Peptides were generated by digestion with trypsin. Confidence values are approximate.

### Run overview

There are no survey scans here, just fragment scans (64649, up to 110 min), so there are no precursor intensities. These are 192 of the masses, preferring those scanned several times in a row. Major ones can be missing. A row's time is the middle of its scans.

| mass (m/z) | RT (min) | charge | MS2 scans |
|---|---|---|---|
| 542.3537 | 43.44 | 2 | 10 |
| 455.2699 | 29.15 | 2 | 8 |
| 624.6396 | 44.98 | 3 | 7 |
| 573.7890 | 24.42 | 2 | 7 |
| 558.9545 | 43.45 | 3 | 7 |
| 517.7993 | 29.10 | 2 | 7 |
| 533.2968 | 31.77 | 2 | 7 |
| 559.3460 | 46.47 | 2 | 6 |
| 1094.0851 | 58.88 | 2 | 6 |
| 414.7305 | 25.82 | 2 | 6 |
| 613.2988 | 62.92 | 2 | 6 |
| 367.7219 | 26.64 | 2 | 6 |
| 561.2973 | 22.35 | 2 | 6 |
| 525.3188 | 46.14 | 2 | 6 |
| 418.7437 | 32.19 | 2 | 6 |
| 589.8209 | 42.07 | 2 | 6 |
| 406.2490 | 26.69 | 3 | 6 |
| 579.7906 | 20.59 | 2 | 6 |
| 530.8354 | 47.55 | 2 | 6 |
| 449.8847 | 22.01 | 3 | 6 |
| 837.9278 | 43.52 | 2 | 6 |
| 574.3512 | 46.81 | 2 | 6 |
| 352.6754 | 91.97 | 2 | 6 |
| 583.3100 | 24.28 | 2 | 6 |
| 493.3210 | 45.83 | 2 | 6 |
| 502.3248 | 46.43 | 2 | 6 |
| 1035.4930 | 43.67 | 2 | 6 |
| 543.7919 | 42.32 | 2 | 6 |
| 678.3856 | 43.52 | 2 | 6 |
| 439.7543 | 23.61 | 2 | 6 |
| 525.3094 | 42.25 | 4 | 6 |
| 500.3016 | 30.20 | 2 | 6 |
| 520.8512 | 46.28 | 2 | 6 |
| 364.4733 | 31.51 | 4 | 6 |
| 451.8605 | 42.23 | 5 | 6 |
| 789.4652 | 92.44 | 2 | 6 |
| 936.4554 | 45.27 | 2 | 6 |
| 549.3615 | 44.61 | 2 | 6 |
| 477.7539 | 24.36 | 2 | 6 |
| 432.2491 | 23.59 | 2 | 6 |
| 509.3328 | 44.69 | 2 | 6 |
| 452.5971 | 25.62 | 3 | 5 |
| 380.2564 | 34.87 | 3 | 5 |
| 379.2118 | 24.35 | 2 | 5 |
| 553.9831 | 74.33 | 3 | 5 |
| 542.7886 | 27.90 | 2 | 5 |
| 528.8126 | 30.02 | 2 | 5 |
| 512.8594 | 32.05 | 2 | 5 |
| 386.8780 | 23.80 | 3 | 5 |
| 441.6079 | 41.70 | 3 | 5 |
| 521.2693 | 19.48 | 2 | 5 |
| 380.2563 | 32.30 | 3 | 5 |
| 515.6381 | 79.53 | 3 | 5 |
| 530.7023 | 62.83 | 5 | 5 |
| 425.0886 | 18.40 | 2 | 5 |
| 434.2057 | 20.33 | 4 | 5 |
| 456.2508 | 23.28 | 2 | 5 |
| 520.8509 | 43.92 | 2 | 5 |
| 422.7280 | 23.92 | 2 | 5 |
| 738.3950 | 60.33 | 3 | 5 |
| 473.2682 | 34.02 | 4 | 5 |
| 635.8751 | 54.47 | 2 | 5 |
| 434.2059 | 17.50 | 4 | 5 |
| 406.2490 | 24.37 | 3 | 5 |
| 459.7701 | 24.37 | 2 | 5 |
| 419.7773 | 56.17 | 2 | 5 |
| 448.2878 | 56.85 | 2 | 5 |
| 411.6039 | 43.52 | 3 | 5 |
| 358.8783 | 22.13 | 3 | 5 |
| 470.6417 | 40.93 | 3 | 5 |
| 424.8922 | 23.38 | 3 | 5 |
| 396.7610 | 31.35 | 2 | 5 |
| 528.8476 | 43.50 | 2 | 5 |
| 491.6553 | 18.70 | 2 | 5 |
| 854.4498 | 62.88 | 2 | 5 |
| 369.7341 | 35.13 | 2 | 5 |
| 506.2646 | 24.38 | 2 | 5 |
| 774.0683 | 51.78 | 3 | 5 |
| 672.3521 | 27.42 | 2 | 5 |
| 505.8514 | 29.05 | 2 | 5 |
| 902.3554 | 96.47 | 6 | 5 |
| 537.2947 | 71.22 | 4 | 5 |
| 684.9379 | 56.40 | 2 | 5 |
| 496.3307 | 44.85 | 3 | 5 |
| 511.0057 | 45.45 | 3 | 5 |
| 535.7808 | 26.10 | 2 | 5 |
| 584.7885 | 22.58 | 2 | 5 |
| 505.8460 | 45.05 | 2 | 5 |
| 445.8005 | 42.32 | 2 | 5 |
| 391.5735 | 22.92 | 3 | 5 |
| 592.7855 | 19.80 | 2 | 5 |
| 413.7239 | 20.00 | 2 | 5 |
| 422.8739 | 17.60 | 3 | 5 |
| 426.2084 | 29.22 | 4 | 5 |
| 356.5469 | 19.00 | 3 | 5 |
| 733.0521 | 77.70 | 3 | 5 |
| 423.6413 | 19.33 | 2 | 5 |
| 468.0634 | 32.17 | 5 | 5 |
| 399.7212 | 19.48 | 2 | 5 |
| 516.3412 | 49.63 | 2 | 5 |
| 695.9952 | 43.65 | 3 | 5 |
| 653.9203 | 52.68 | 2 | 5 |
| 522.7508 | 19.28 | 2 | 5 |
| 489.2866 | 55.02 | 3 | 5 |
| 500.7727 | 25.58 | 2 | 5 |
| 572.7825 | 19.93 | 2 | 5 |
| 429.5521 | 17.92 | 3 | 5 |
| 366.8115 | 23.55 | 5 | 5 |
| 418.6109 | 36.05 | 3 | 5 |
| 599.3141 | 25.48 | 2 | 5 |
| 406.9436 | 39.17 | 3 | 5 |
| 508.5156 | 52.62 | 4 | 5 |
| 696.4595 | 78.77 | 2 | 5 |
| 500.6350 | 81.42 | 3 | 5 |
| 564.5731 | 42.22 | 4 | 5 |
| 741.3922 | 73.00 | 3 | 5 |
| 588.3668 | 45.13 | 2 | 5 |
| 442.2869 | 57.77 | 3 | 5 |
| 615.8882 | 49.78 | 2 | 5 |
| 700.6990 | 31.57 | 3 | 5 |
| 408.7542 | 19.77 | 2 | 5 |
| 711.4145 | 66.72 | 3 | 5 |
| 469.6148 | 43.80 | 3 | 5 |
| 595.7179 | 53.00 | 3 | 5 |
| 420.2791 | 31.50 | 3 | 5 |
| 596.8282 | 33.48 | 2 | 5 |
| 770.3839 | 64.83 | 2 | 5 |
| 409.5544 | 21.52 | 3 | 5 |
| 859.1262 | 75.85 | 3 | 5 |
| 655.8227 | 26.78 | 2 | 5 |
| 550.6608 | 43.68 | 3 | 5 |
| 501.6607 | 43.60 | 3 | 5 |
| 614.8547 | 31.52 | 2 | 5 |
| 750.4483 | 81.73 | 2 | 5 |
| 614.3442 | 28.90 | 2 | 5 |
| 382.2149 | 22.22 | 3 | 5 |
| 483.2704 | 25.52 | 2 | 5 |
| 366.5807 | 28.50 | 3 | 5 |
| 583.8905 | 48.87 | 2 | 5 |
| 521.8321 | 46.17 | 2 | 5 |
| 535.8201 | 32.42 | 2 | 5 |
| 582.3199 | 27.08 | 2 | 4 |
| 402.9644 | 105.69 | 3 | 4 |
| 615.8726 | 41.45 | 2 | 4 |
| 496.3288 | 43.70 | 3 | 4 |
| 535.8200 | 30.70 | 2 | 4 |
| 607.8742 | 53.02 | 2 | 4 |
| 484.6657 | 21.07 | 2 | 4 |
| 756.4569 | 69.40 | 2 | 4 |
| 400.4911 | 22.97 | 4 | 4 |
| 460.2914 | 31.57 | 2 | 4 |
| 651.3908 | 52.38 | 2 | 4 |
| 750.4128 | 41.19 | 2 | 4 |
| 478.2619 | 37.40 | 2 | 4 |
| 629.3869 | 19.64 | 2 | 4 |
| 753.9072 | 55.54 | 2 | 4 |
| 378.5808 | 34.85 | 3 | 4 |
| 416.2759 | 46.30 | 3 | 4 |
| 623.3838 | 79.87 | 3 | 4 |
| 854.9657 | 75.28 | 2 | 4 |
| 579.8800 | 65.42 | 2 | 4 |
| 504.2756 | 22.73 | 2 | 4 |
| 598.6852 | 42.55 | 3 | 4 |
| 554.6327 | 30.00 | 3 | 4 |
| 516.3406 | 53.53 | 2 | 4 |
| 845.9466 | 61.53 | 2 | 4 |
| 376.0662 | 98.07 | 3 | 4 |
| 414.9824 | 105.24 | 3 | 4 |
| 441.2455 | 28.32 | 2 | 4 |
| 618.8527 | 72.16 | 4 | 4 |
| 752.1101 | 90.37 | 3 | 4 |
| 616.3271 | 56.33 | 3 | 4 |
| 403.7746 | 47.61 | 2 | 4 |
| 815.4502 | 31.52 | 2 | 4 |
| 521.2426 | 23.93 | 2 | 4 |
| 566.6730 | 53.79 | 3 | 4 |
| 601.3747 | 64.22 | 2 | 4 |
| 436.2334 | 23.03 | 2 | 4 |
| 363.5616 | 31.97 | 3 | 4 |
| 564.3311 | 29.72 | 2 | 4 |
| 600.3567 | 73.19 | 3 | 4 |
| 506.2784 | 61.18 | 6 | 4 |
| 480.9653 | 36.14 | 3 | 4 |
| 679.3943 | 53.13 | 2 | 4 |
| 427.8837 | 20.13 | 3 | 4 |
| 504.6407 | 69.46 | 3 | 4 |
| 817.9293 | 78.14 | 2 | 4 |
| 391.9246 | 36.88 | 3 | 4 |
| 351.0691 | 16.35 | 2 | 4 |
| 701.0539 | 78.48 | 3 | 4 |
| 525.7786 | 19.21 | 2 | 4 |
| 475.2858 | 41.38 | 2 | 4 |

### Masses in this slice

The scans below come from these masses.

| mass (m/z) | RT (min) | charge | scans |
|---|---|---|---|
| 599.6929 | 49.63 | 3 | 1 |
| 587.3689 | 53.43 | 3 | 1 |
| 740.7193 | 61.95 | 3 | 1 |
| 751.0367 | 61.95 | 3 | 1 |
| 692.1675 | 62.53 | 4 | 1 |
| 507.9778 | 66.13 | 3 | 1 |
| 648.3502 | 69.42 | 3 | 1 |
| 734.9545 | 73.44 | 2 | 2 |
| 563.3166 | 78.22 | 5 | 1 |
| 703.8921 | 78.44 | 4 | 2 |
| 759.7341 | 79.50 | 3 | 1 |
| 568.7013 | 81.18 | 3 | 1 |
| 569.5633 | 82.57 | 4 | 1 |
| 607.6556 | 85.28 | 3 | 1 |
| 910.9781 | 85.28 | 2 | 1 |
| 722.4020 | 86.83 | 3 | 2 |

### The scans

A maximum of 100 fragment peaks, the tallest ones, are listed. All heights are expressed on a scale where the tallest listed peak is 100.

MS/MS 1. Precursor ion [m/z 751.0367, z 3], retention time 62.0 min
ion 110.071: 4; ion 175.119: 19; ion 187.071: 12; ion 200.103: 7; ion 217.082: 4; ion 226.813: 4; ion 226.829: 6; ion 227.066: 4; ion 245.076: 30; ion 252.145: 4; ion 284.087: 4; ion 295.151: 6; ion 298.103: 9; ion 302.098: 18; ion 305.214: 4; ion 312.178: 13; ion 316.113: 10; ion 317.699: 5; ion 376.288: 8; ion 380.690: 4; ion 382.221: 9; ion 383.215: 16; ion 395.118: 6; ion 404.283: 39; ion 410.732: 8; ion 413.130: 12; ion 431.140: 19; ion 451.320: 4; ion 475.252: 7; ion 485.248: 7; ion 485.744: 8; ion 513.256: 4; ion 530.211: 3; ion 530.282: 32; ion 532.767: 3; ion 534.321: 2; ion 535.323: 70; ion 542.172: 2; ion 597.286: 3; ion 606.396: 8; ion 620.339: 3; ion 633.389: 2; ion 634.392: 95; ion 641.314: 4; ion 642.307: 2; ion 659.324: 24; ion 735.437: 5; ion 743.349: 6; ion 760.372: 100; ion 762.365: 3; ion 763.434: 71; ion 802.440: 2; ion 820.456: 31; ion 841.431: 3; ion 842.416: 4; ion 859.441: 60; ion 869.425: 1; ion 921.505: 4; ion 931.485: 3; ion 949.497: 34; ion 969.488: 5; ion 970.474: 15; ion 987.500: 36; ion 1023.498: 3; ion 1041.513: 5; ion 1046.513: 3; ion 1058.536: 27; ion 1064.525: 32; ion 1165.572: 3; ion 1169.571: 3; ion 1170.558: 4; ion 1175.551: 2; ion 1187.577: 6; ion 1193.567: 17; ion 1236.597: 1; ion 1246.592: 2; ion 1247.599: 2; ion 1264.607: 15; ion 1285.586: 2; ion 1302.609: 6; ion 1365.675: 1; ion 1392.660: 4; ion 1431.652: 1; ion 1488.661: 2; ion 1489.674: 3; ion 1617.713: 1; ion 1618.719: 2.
Fragment assignments: y6 760.372; b3 634.392; b4 763.434; b2 535.323; y7 859.441; b1 404.283; y8 987.500; b6 949.497; y4 530.282; b7 1064.525; b5 820.456; int(ED) 245.076; y9 1058.536; y5 659.324; y1 175.119; int(EGED) 431.140; int(GED) 302.098; b8 1193.567; y3 383.215; y8-17 970.474; b9 1264.607; y2 312.178; int(EG) 187.071; int(EGE) 316.113; int(EGE-18) 298.103; y8-17^2 485.744; a1 376.288; a3 606.396; int(AQ) 200.103; y8-18^2 485.248; y11 1302.609; y10 1187.577; y2-17 295.151; y6-17 743.349; y8-18 969.488; a4 735.437; y9-17 1041.513; a6 921.505; b10 1392.660; int(GED-18) 284.087; cleaved tag 305.214; y10-17 1170.558; int(ED-18) 227.066; int(ED-28) 217.082; y4-17 513.256; Imm-H 110.071; y6^2 380.690; y7-17 842.416; y5-18 641.314; b6-18 931.485; b7-18 1046.513; a8 1165.572; y10-18 1169.571; y13 13C 1489.674; y7-18 841.431; y11-17 1285.586; b8-18 1175.551; y13 1488.661; b9-18 13C 1247.599; b5-18 802.440; b9-18 1246.592; y14 13C 1618.719; y12 1431.652; y14 1617.713
Hits:
- [TMTpro]-VMVEGEDEAQVTEFAHR | 99%

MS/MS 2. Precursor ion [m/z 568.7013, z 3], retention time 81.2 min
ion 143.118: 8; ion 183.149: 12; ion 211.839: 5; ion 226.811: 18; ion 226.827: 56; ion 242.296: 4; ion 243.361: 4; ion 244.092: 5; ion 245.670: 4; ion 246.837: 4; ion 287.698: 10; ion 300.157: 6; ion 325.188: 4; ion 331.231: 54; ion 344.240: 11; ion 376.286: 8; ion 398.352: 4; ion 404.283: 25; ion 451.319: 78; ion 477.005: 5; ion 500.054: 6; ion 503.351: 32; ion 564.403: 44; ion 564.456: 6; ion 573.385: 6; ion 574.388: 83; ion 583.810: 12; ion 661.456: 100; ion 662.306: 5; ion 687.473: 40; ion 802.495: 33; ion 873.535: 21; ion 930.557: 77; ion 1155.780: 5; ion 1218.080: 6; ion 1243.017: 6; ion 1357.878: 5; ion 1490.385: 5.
Fragment assignments: y3 661.456; b3 574.388; y1 451.319; b7 930.557; y3^2 331.231; y2 564.403; b4 687.473; b5 802.495; b2 503.351; b1 404.283; b6 873.535; a1 376.286; int(ALN[Deamidated]) 300.157; int(N[Deamidated]AG) 244.092
Hits:
- [TMTpro]-VVALN[Deamidated]AGIPLK[TMTpro] | 99%

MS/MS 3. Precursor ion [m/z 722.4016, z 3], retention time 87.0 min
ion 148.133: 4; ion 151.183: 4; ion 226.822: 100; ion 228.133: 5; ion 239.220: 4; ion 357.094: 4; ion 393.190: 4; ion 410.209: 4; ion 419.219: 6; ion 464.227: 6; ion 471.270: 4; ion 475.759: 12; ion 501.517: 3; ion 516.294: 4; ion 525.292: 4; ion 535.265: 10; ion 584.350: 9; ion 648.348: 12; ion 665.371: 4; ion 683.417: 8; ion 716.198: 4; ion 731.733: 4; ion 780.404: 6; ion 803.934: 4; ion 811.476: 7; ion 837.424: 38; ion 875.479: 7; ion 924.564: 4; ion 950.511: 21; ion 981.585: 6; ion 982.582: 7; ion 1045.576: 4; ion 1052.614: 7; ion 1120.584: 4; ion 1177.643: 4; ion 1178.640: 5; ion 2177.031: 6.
Fragment assignments: b6 837.424; b7 950.511; y6 648.348; y5 535.265; y6-64 584.350; y7-64 683.417; y8-64 811.476; y11-64 1052.614; y8 875.479; y10-64 13C 982.582; y10-64 981.585; y4 464.227; b5 780.404; int(VAG) 228.133; b10 13C 1178.640; b10 1177.643; y10 1045.576; y5-64 471.270; b4 665.371; y3 393.190; y9-64 924.564
Hits:
- [TMTpro]-TTTGDGIVAGLQVLAAM[Oxidation]AR | 99%

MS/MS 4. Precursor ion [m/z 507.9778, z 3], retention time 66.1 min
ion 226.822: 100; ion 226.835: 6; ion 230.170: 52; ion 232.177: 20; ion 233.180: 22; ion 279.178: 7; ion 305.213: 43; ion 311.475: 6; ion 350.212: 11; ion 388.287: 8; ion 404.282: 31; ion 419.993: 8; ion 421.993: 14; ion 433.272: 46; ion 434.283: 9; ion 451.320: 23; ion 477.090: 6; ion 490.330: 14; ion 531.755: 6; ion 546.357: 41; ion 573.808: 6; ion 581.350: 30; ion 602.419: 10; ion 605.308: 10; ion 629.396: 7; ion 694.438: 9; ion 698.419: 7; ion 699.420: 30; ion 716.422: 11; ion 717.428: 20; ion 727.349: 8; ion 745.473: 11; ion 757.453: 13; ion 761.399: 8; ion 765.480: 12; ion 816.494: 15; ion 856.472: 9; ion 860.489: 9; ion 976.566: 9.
Fragment assignments: b1 433.272; cleaved tag 305.213; b2 546.357; y5 581.350; b4 757.453; y7 765.480; y9 976.566; y6 694.438
Hits:
- [TMTpro]-QLPNALGHLVR | 99%

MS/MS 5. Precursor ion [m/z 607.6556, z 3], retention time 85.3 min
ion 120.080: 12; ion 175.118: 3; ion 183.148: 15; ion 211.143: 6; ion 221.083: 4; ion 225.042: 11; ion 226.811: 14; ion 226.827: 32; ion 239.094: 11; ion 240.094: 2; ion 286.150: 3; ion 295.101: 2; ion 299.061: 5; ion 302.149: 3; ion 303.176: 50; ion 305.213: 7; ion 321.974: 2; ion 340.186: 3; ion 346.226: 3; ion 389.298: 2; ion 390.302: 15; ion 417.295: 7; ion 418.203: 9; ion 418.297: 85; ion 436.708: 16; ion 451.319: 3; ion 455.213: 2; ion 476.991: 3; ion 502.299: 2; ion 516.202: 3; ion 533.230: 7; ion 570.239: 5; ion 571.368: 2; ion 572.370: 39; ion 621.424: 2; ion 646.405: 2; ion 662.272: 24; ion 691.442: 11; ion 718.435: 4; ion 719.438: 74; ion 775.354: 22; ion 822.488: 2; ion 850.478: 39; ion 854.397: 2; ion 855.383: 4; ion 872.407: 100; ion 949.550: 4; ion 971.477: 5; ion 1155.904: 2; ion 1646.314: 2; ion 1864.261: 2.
Fragment assignments: y7 872.407; b1 418.297; b4 719.438; y2 303.176; b3 572.370; b5 850.478; y5 662.272; y6 775.354; y7^2 436.708; a1 390.302; int(PL-28) 183.148; Imm-F 120.080; a4 691.442; y3 418.203; y4 533.230; cleaved tag 305.213; int(PL) 211.143; int(PLEDD) 570.239; y8 971.477; y7-17 855.383; b6 949.550; y1 175.118; int(PLE) 340.186; int(PGF) 302.149; y2-17 286.150; y4-17 516.202; int(PLED) 455.213; y7-18 854.397; a5 822.488
Hits:
- [TMTpro]-IPGFMVPLEDDQR | 99%

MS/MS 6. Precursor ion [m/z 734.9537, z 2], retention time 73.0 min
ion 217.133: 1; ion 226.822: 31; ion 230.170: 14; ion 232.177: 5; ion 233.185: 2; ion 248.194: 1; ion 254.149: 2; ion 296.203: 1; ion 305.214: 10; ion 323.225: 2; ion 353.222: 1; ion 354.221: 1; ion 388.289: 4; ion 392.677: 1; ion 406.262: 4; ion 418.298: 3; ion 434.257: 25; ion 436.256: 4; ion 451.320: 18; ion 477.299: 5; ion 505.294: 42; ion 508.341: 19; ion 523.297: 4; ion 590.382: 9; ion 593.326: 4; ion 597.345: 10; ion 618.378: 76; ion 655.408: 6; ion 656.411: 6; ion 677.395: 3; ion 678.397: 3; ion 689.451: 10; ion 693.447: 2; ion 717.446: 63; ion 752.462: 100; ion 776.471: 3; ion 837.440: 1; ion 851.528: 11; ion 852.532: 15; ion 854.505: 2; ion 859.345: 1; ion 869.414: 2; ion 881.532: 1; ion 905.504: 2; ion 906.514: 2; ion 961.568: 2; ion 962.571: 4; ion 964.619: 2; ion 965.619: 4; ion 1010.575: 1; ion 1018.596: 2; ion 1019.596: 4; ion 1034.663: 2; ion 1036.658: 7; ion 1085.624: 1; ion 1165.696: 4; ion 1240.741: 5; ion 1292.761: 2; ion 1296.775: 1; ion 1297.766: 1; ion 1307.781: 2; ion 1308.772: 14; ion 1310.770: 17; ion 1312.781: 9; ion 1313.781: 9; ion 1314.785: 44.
Fragment assignments: y4 752.462; b3 618.378; b4 717.446; b2 505.294; b1 434.257; y2 508.341; y1 451.320; y5 851.528; cleaved tag 305.214; a4 689.451; a3 590.382; y3 655.408; a2 477.299; a1 406.262; b7 1018.596; y6 964.619; b6 961.568
Hits:
- [TMTpro]-EALVPFGK[TMTpro] | 99%

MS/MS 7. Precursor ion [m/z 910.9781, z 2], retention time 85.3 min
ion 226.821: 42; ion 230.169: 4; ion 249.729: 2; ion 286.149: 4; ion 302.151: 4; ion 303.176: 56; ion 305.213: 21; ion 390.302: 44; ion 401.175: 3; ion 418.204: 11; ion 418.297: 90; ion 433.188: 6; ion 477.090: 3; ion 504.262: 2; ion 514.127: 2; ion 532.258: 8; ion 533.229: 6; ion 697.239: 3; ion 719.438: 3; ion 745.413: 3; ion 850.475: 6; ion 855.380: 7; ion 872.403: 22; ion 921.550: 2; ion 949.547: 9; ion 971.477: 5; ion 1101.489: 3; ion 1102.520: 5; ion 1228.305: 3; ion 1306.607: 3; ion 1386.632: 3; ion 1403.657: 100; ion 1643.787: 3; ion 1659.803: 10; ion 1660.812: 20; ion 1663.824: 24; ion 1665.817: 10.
The same neutral mass as scan 5, at another charge and at about the same time. Recurring here: that scan's b4, b5, b6, y2, y3, y4, y7 and y8.
Fragment assignments: y12 1403.657; b1 418.297; y2 303.176; a1 390.302; y7 872.403; cleaved tag 305.213; y3 418.204; b6 949.547; int(PGFMV) 532.258; y7-17 855.380; b5 850.475; y4 533.229; int(PGFM) 433.188; y8 971.477; y9 1102.520; int(PGF) 302.151; y2-17 286.149; y12-17 1386.632; b4 719.438; y3-17 401.175; y11 1306.607; a6 921.550
Hits:
- [TMTpro]-IPGFMVPLEDDQR | 99%

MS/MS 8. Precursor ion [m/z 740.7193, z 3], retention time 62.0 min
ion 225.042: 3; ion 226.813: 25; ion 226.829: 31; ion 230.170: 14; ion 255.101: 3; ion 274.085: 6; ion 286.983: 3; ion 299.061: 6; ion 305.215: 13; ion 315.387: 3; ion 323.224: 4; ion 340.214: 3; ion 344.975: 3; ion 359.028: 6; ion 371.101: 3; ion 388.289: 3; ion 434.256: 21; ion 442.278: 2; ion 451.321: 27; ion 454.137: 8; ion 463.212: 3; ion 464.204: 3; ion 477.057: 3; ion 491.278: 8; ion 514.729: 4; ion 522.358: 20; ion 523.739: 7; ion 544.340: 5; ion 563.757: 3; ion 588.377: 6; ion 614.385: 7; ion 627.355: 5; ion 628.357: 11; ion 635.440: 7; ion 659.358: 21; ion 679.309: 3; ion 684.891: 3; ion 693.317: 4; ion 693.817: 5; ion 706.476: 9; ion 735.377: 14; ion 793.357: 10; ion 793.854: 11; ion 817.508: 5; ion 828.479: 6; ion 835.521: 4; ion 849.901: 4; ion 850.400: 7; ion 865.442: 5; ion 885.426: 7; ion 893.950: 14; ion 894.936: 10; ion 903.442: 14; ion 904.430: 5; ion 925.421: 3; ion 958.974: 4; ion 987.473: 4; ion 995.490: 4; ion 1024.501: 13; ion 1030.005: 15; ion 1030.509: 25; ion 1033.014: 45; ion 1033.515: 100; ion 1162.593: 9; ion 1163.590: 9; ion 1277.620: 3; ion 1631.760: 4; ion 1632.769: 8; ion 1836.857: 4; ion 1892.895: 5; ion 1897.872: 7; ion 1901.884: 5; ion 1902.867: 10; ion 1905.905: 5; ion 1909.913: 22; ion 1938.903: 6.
Fragment assignments: y1 451.321; b1 434.256; y2 522.358; y14^2 893.950; cleaved tag 305.215; y4 706.476; b2 491.278; y3 635.440; y5-18 817.508; y13^2 865.442; y5 835.521; b6 925.421
Hits:
- [TMTpro]-EGPAEDFANQEAIAK[TMTpro] and a sodium ion in place of a proton (+21.982 Da), position not fixed by the fragments | 90%

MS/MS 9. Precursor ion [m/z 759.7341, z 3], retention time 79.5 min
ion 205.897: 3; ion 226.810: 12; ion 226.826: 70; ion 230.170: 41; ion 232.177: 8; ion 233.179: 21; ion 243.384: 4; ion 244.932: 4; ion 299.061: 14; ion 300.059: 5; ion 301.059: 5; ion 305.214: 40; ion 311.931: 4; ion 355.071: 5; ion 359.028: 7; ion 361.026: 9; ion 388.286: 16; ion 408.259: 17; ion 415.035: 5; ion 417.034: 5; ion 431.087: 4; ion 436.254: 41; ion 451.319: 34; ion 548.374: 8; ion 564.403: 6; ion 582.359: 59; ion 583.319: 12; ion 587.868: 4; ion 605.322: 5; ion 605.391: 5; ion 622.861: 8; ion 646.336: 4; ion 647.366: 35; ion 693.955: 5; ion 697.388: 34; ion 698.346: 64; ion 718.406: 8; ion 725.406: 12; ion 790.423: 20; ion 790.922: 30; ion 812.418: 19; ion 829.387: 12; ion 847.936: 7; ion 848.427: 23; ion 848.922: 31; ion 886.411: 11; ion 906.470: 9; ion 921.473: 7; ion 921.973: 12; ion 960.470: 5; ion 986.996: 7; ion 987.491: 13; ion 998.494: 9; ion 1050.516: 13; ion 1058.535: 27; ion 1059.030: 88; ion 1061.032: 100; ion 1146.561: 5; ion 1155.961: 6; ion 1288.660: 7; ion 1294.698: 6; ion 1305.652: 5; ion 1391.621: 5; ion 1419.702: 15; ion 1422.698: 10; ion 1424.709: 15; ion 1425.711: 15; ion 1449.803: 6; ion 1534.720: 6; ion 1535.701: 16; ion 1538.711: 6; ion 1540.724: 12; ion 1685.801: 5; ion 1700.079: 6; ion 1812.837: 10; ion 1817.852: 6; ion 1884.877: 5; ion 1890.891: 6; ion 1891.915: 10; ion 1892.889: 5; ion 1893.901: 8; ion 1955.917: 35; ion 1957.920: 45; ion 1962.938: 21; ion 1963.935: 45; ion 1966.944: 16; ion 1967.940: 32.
Fragment assignments: b3 698.346; y2 582.359; b1 436.254; cleaved tag 305.214; y3 697.388; y1 451.319; b9^2 13C 848.922; b8^2 790.922; b9^2 848.427; y8^2 790.423; y4 812.418; a1 408.259; b4 829.387; b2 583.319; y10^2 13C 921.973; b5 886.411; y5^2 622.861; y9^2 847.936; y10^2 921.473
Hits:
- [TMTpro]-MFDMGFK[TMTpro]DDMK[TMTpro] | 99%

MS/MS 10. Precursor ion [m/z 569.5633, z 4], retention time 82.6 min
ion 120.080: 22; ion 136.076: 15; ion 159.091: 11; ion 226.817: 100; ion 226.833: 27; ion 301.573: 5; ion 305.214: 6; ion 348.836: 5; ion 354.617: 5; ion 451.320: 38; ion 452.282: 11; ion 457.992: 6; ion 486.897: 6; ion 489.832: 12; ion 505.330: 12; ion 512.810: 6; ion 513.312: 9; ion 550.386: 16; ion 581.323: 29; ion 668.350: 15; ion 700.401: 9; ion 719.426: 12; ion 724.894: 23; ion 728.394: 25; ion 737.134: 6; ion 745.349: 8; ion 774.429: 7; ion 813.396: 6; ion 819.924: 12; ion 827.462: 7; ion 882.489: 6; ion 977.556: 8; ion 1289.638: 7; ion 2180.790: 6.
Fragment assignments: y1 451.320; b2 581.323; b3 728.394; y9^2 724.894; Imm-F 120.080; y8^2 668.350; b11^2 819.924; b1 452.282; Imm-W 159.091; a3 700.401; y10^2 774.429; b4 827.462; cleaved tag 305.214
Hits:
- [TMTpro]-FEFVLSRPQDDWK[TMTpro] | 99%

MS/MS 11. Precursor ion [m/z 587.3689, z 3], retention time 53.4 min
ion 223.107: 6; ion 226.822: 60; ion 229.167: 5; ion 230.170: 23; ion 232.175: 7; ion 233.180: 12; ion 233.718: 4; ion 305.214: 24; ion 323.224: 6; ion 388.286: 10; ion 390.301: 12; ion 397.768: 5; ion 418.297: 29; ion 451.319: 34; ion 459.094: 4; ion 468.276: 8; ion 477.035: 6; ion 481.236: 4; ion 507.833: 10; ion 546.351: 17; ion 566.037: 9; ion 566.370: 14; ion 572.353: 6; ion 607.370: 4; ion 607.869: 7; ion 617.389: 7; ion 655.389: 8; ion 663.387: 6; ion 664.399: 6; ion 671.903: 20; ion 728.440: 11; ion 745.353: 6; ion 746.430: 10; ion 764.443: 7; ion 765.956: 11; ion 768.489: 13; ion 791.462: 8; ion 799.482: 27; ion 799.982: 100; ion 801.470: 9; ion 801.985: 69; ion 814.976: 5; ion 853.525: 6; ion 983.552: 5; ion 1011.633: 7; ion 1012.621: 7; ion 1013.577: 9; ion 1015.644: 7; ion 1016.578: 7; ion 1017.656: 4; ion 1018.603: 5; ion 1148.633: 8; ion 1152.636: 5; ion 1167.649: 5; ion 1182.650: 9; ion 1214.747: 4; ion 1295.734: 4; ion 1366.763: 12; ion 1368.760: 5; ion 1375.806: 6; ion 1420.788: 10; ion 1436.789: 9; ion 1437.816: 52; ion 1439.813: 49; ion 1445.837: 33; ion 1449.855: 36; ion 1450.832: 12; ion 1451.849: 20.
Fragment assignments: y1 451.319; b1 418.297; cleaved tag 305.214; y6^2 671.903; b2 546.351; a1 390.301; b4 746.430; y3^2 507.833; b6^2 655.389; y5^2 607.869; b3 617.389; y4^2 572.353; y6-17^2 663.387; y5 1214.747
Hits:
- [TMTpro]-LQAEMK[TMTpro]K[TMTpro] | 99%

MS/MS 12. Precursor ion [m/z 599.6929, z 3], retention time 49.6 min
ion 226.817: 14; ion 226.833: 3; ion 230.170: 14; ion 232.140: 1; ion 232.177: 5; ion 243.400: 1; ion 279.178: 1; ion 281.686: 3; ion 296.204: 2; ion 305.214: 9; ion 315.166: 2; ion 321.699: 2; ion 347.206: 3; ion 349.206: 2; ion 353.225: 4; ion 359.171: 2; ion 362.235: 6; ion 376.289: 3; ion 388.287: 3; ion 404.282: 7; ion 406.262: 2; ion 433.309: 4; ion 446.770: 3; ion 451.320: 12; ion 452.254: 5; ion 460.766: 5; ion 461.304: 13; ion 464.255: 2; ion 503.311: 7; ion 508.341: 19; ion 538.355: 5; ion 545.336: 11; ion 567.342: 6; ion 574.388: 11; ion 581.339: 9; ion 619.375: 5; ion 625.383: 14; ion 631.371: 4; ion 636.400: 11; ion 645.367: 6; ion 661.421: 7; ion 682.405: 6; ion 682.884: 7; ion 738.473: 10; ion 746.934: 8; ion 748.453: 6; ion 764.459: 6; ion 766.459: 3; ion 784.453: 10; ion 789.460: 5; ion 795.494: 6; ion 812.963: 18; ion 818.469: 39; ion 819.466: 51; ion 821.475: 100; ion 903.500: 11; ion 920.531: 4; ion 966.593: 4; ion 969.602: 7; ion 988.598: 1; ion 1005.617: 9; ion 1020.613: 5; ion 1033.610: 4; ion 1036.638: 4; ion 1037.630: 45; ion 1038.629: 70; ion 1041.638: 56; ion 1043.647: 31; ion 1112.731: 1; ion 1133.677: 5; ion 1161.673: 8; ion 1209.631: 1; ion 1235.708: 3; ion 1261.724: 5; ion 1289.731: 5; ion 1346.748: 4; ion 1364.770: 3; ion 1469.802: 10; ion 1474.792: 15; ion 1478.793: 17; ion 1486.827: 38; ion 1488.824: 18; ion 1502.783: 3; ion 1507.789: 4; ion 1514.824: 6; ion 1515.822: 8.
Fragment assignments: y2 508.341; y1 451.320; y3 636.400; b2-17 545.336; b5-17 903.500; a6 1005.617; cleaved tag 305.214; b7^2 581.339; b7 1161.673; y4 764.459; b8^2 645.367; b4-17 789.460; b5^2 460.766; b5-17^2 452.254; a7 1133.677; y3-17 619.375; b8 1289.731; b5 920.531; y1-18 433.309; b6 1033.610; b9 1346.748; b2^2 281.686; y8 1235.708; b1 406.262; b3-17^2 321.699
Hits:
- [TMTpro]-TRPFNIQQGK[TMTpro] | 90%

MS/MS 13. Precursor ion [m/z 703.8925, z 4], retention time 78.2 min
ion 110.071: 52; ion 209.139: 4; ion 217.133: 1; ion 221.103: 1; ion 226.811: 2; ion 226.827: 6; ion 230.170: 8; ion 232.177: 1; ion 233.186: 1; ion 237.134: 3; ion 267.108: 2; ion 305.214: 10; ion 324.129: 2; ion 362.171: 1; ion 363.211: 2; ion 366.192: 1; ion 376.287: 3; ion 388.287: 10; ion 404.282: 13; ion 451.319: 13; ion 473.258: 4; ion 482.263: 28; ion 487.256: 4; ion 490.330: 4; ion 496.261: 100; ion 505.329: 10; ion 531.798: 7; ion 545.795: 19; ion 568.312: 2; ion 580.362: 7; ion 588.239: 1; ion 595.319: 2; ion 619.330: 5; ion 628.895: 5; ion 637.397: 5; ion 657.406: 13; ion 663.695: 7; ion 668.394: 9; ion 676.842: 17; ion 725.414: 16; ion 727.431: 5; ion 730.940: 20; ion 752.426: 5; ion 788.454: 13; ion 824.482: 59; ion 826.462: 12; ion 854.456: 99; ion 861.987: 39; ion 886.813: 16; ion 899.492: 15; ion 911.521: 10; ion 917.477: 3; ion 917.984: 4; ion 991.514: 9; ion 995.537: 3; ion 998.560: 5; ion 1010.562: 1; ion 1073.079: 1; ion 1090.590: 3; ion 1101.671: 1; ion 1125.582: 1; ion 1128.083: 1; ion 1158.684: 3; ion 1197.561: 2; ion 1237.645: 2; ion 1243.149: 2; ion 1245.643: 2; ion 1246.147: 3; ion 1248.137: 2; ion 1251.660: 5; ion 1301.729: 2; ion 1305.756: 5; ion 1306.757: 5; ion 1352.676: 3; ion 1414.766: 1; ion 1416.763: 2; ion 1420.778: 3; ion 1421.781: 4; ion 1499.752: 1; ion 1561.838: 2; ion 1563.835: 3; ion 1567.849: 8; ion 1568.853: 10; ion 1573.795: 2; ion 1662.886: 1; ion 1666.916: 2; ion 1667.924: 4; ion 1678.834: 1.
Fragment assignments: b6^2 496.261; b5 854.456; y4 824.482; Imm-H 110.071; y9^2 861.987; y7^2 730.940; b7^2 545.795; b9^2 676.842; b4 725.414; y8^2 788.454; y6^2 657.406; y1 451.319; b1 404.282; a5 826.462; cleaved tag 305.214; y10^2 911.521; b2 505.329; b3 668.394; b6 991.514; y2 580.362; b12^3 663.695; y3 727.431; y5^2 628.895; int(DFGK[TMTpro]) 752.426; int(FGK[TMTpro]) 637.397; b8^2 619.330; int(HV-28) 209.139; b6-18^2 487.256; int(GK[TMTpro]) 490.330; a1 376.287; b9 1352.676; b7 1090.590; int(HV) 237.134; int(GEH) 324.129; int(EH) 267.108; b8 1237.645; int(VFD) 362.171; b10 1499.752; y13^2 1073.079
Hits:
- [TMTpro]-VTYGEHVFDFGK[TMTpro]PFEK[TMTpro] | 99%

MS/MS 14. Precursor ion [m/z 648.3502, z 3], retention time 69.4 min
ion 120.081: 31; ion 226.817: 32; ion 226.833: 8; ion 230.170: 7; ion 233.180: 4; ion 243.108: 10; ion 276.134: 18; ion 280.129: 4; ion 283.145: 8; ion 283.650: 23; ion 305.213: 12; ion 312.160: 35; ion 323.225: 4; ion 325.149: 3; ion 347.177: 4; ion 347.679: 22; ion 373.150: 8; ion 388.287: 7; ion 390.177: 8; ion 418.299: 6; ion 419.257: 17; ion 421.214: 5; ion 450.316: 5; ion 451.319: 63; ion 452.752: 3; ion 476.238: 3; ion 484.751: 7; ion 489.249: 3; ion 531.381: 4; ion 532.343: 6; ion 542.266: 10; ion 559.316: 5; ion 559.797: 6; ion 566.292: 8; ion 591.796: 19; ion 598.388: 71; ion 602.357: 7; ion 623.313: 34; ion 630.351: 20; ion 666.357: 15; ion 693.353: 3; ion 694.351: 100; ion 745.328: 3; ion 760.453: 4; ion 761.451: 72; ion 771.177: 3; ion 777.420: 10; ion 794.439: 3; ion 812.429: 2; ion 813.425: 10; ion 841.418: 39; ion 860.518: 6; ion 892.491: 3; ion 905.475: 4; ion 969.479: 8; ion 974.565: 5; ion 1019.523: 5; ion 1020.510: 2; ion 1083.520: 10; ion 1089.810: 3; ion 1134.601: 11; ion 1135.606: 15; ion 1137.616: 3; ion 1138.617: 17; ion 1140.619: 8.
Fragment assignments: b4 694.351; y3 761.451; y2 598.388; y1 451.319; b5 841.418; b3 623.313; Imm-F 120.081; b4-64 630.351; int(FQ) 276.134; b1 419.257; a4 666.357; cleaved tag 305.213; int(QN) 243.108; b7 1083.520; b5-64 777.420; a5 813.425; b6 969.479; int(FQN) 390.177; b2 566.292; y4 860.518; b7-64 1019.523; y5 974.565; b3-64 559.316; b6-64 905.475; int(FQNV) 489.249
Hits:
- [TMTpro]-NM[Oxidation]GAFQNVYFK[TMTpro] | 99%

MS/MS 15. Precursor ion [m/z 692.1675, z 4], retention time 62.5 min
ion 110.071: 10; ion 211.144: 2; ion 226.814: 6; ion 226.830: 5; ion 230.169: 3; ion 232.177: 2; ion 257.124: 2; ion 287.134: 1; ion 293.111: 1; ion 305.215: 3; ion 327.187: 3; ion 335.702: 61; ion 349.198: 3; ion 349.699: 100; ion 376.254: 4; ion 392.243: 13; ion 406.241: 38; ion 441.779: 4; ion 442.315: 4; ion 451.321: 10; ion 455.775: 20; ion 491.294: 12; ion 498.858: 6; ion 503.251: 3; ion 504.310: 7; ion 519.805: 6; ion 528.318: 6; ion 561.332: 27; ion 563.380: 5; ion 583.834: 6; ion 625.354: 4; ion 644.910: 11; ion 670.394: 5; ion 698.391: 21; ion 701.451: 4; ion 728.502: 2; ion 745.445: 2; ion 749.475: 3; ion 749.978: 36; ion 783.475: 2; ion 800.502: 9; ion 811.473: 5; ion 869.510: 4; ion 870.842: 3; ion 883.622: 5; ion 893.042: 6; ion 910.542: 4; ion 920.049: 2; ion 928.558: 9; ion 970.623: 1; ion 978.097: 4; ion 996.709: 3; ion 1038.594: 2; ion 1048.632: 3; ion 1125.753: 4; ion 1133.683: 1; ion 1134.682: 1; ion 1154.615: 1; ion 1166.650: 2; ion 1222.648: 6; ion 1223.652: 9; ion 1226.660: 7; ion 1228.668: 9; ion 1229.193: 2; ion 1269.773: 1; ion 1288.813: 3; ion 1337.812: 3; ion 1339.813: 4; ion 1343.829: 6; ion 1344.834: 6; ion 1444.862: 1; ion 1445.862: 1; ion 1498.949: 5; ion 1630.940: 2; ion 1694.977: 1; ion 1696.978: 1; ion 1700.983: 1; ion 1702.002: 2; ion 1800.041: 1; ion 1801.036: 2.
Fragment assignments: b4^2 349.699; b5^2 406.241; y7^2 749.978; b3 561.332; b4 698.391; b6^2 455.775; b7^2 491.294; y5^2 644.910; y1 451.321; Imm-H 110.071; y8^2 800.502; y11^2 928.558; b2 504.310; b8^2 519.805; y10^2 893.042; y3^2 498.858; b9^2 583.834; y4^2 563.380; a4 670.394; y7 1498.949; y2 883.622; b5 811.473; b10-18^2 625.354; y12^2 978.097; y2^2 442.315; b1 376.254; b6 910.542; y6^2 701.451; y4 1125.753; y3 996.709; cleaved tag 305.215; int(PLYE) 503.251; y5 1288.813; int(PLYEIK[TMTpro]) 1048.632; y11-17^2 920.049; int(PL) 211.144; a5 783.475; b8 1038.594; int(AGQ) 257.124; b9 1166.650; int(GQT) 287.134; int(YE) 293.111
Hits:
- [TMTpro]-AQGHIVAGQTPLYEIK[TMTpro]K[TMTpro] | 99%

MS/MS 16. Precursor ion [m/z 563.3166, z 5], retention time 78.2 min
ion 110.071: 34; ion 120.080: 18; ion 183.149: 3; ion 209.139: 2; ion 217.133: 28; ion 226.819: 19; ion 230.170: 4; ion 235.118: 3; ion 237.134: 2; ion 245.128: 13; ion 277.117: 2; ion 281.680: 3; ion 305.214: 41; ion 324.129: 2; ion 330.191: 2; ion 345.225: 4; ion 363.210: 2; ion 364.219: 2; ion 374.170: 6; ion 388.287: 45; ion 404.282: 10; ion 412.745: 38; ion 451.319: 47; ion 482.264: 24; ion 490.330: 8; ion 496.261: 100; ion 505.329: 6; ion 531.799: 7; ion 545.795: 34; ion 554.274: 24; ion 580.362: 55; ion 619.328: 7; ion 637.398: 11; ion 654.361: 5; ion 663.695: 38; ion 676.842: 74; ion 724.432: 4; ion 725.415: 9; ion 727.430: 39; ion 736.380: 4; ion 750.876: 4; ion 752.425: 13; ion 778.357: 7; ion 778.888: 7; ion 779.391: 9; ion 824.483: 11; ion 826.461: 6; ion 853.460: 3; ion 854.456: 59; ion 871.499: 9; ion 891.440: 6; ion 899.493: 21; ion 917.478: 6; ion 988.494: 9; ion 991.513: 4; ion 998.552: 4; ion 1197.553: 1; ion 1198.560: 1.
The same neutral mass as scan 13, in a different charge state and at about the same time. The peaks in common include that scan's b7^2, b8^2, b9^2, b12^3, y1, y2, y3 and y4.
Fragment assignments: b6^2 496.261; b9^2 676.842; b5 854.456; y2 580.362; y1 451.319; cleaved tag 305.214; y3 727.430; y4^2 412.745; b12^3 663.695; Imm-H 110.071; b7^2 545.795; int(PF-28) 217.133; Imm-F 120.080; int(DFGK[TMTpro]) 752.425; int(PF) 245.128; y4 824.483; int(FGK[TMTpro]) 637.398; b1 404.282; b4 725.415; b11^2 13C 779.391; int(GK[TMTpro]) 490.330; b11^2 778.888; b8^2 619.328; a5 826.461; int(PFE) 374.170; b2 505.329; b6 991.513; y2-18^2 281.680; int(HV-28) 209.139; int(HV) 237.134; int(FE) 277.117; int(GEH) 324.129; y3^2 364.219
Hits:
- [TMTpro]-VTYGEHVFDFGK[TMTpro]PFEK[TMTpro] | 99%

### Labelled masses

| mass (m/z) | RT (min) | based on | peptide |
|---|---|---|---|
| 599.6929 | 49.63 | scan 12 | [TMTpro]-TRPFNIQQGK[TMTpro] |
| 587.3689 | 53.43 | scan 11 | [TMTpro]-LQAEMK[TMTpro]K[TMTpro] |
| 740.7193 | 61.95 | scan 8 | [TMTpro]-EGPAEDFANQEAIAK[TMTpro] and a sodium ion in place of a proton (+21.982 Da), position not fixed by the fragments |
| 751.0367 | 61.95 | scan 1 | [TMTpro]-VMVEGEDEAQVTEFAHR |
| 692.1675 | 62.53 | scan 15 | [TMTpro]-AQGHIVAGQTPLYEIK[TMTpro]K[TMTpro] |
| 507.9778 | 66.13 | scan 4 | [TMTpro]-QLPNALGHLVR |
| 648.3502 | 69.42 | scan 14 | [TMTpro]-NM[Oxidation]GAFQNVYFK[TMTpro] |
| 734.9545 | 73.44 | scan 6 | [TMTpro]-EALVPFGK[TMTpro] |
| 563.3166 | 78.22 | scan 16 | [TMTpro]-VTYGEHVFDFGK[TMTpro]PFEK[TMTpro] |
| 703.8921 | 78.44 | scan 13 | [TMTpro]-VTYGEHVFDFGK[TMTpro]PFEK[TMTpro] |
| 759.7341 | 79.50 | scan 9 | [TMTpro]-MFDMGFK[TMTpro]DDMK[TMTpro] |
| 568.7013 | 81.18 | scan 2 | [TMTpro]-VVALN[Deamidated]AGIPLK[TMTpro] |
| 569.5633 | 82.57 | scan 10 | [TMTpro]-FEFVLSRPQDDWK[TMTpro] |
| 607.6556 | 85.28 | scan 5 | [TMTpro]-IPGFMVPLEDDQR |
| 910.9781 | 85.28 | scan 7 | [TMTpro]-IPGFMVPLEDDQR |
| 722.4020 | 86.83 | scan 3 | [TMTpro]-TTTGDGIVAGLQVLAAM[Oxidation]AR |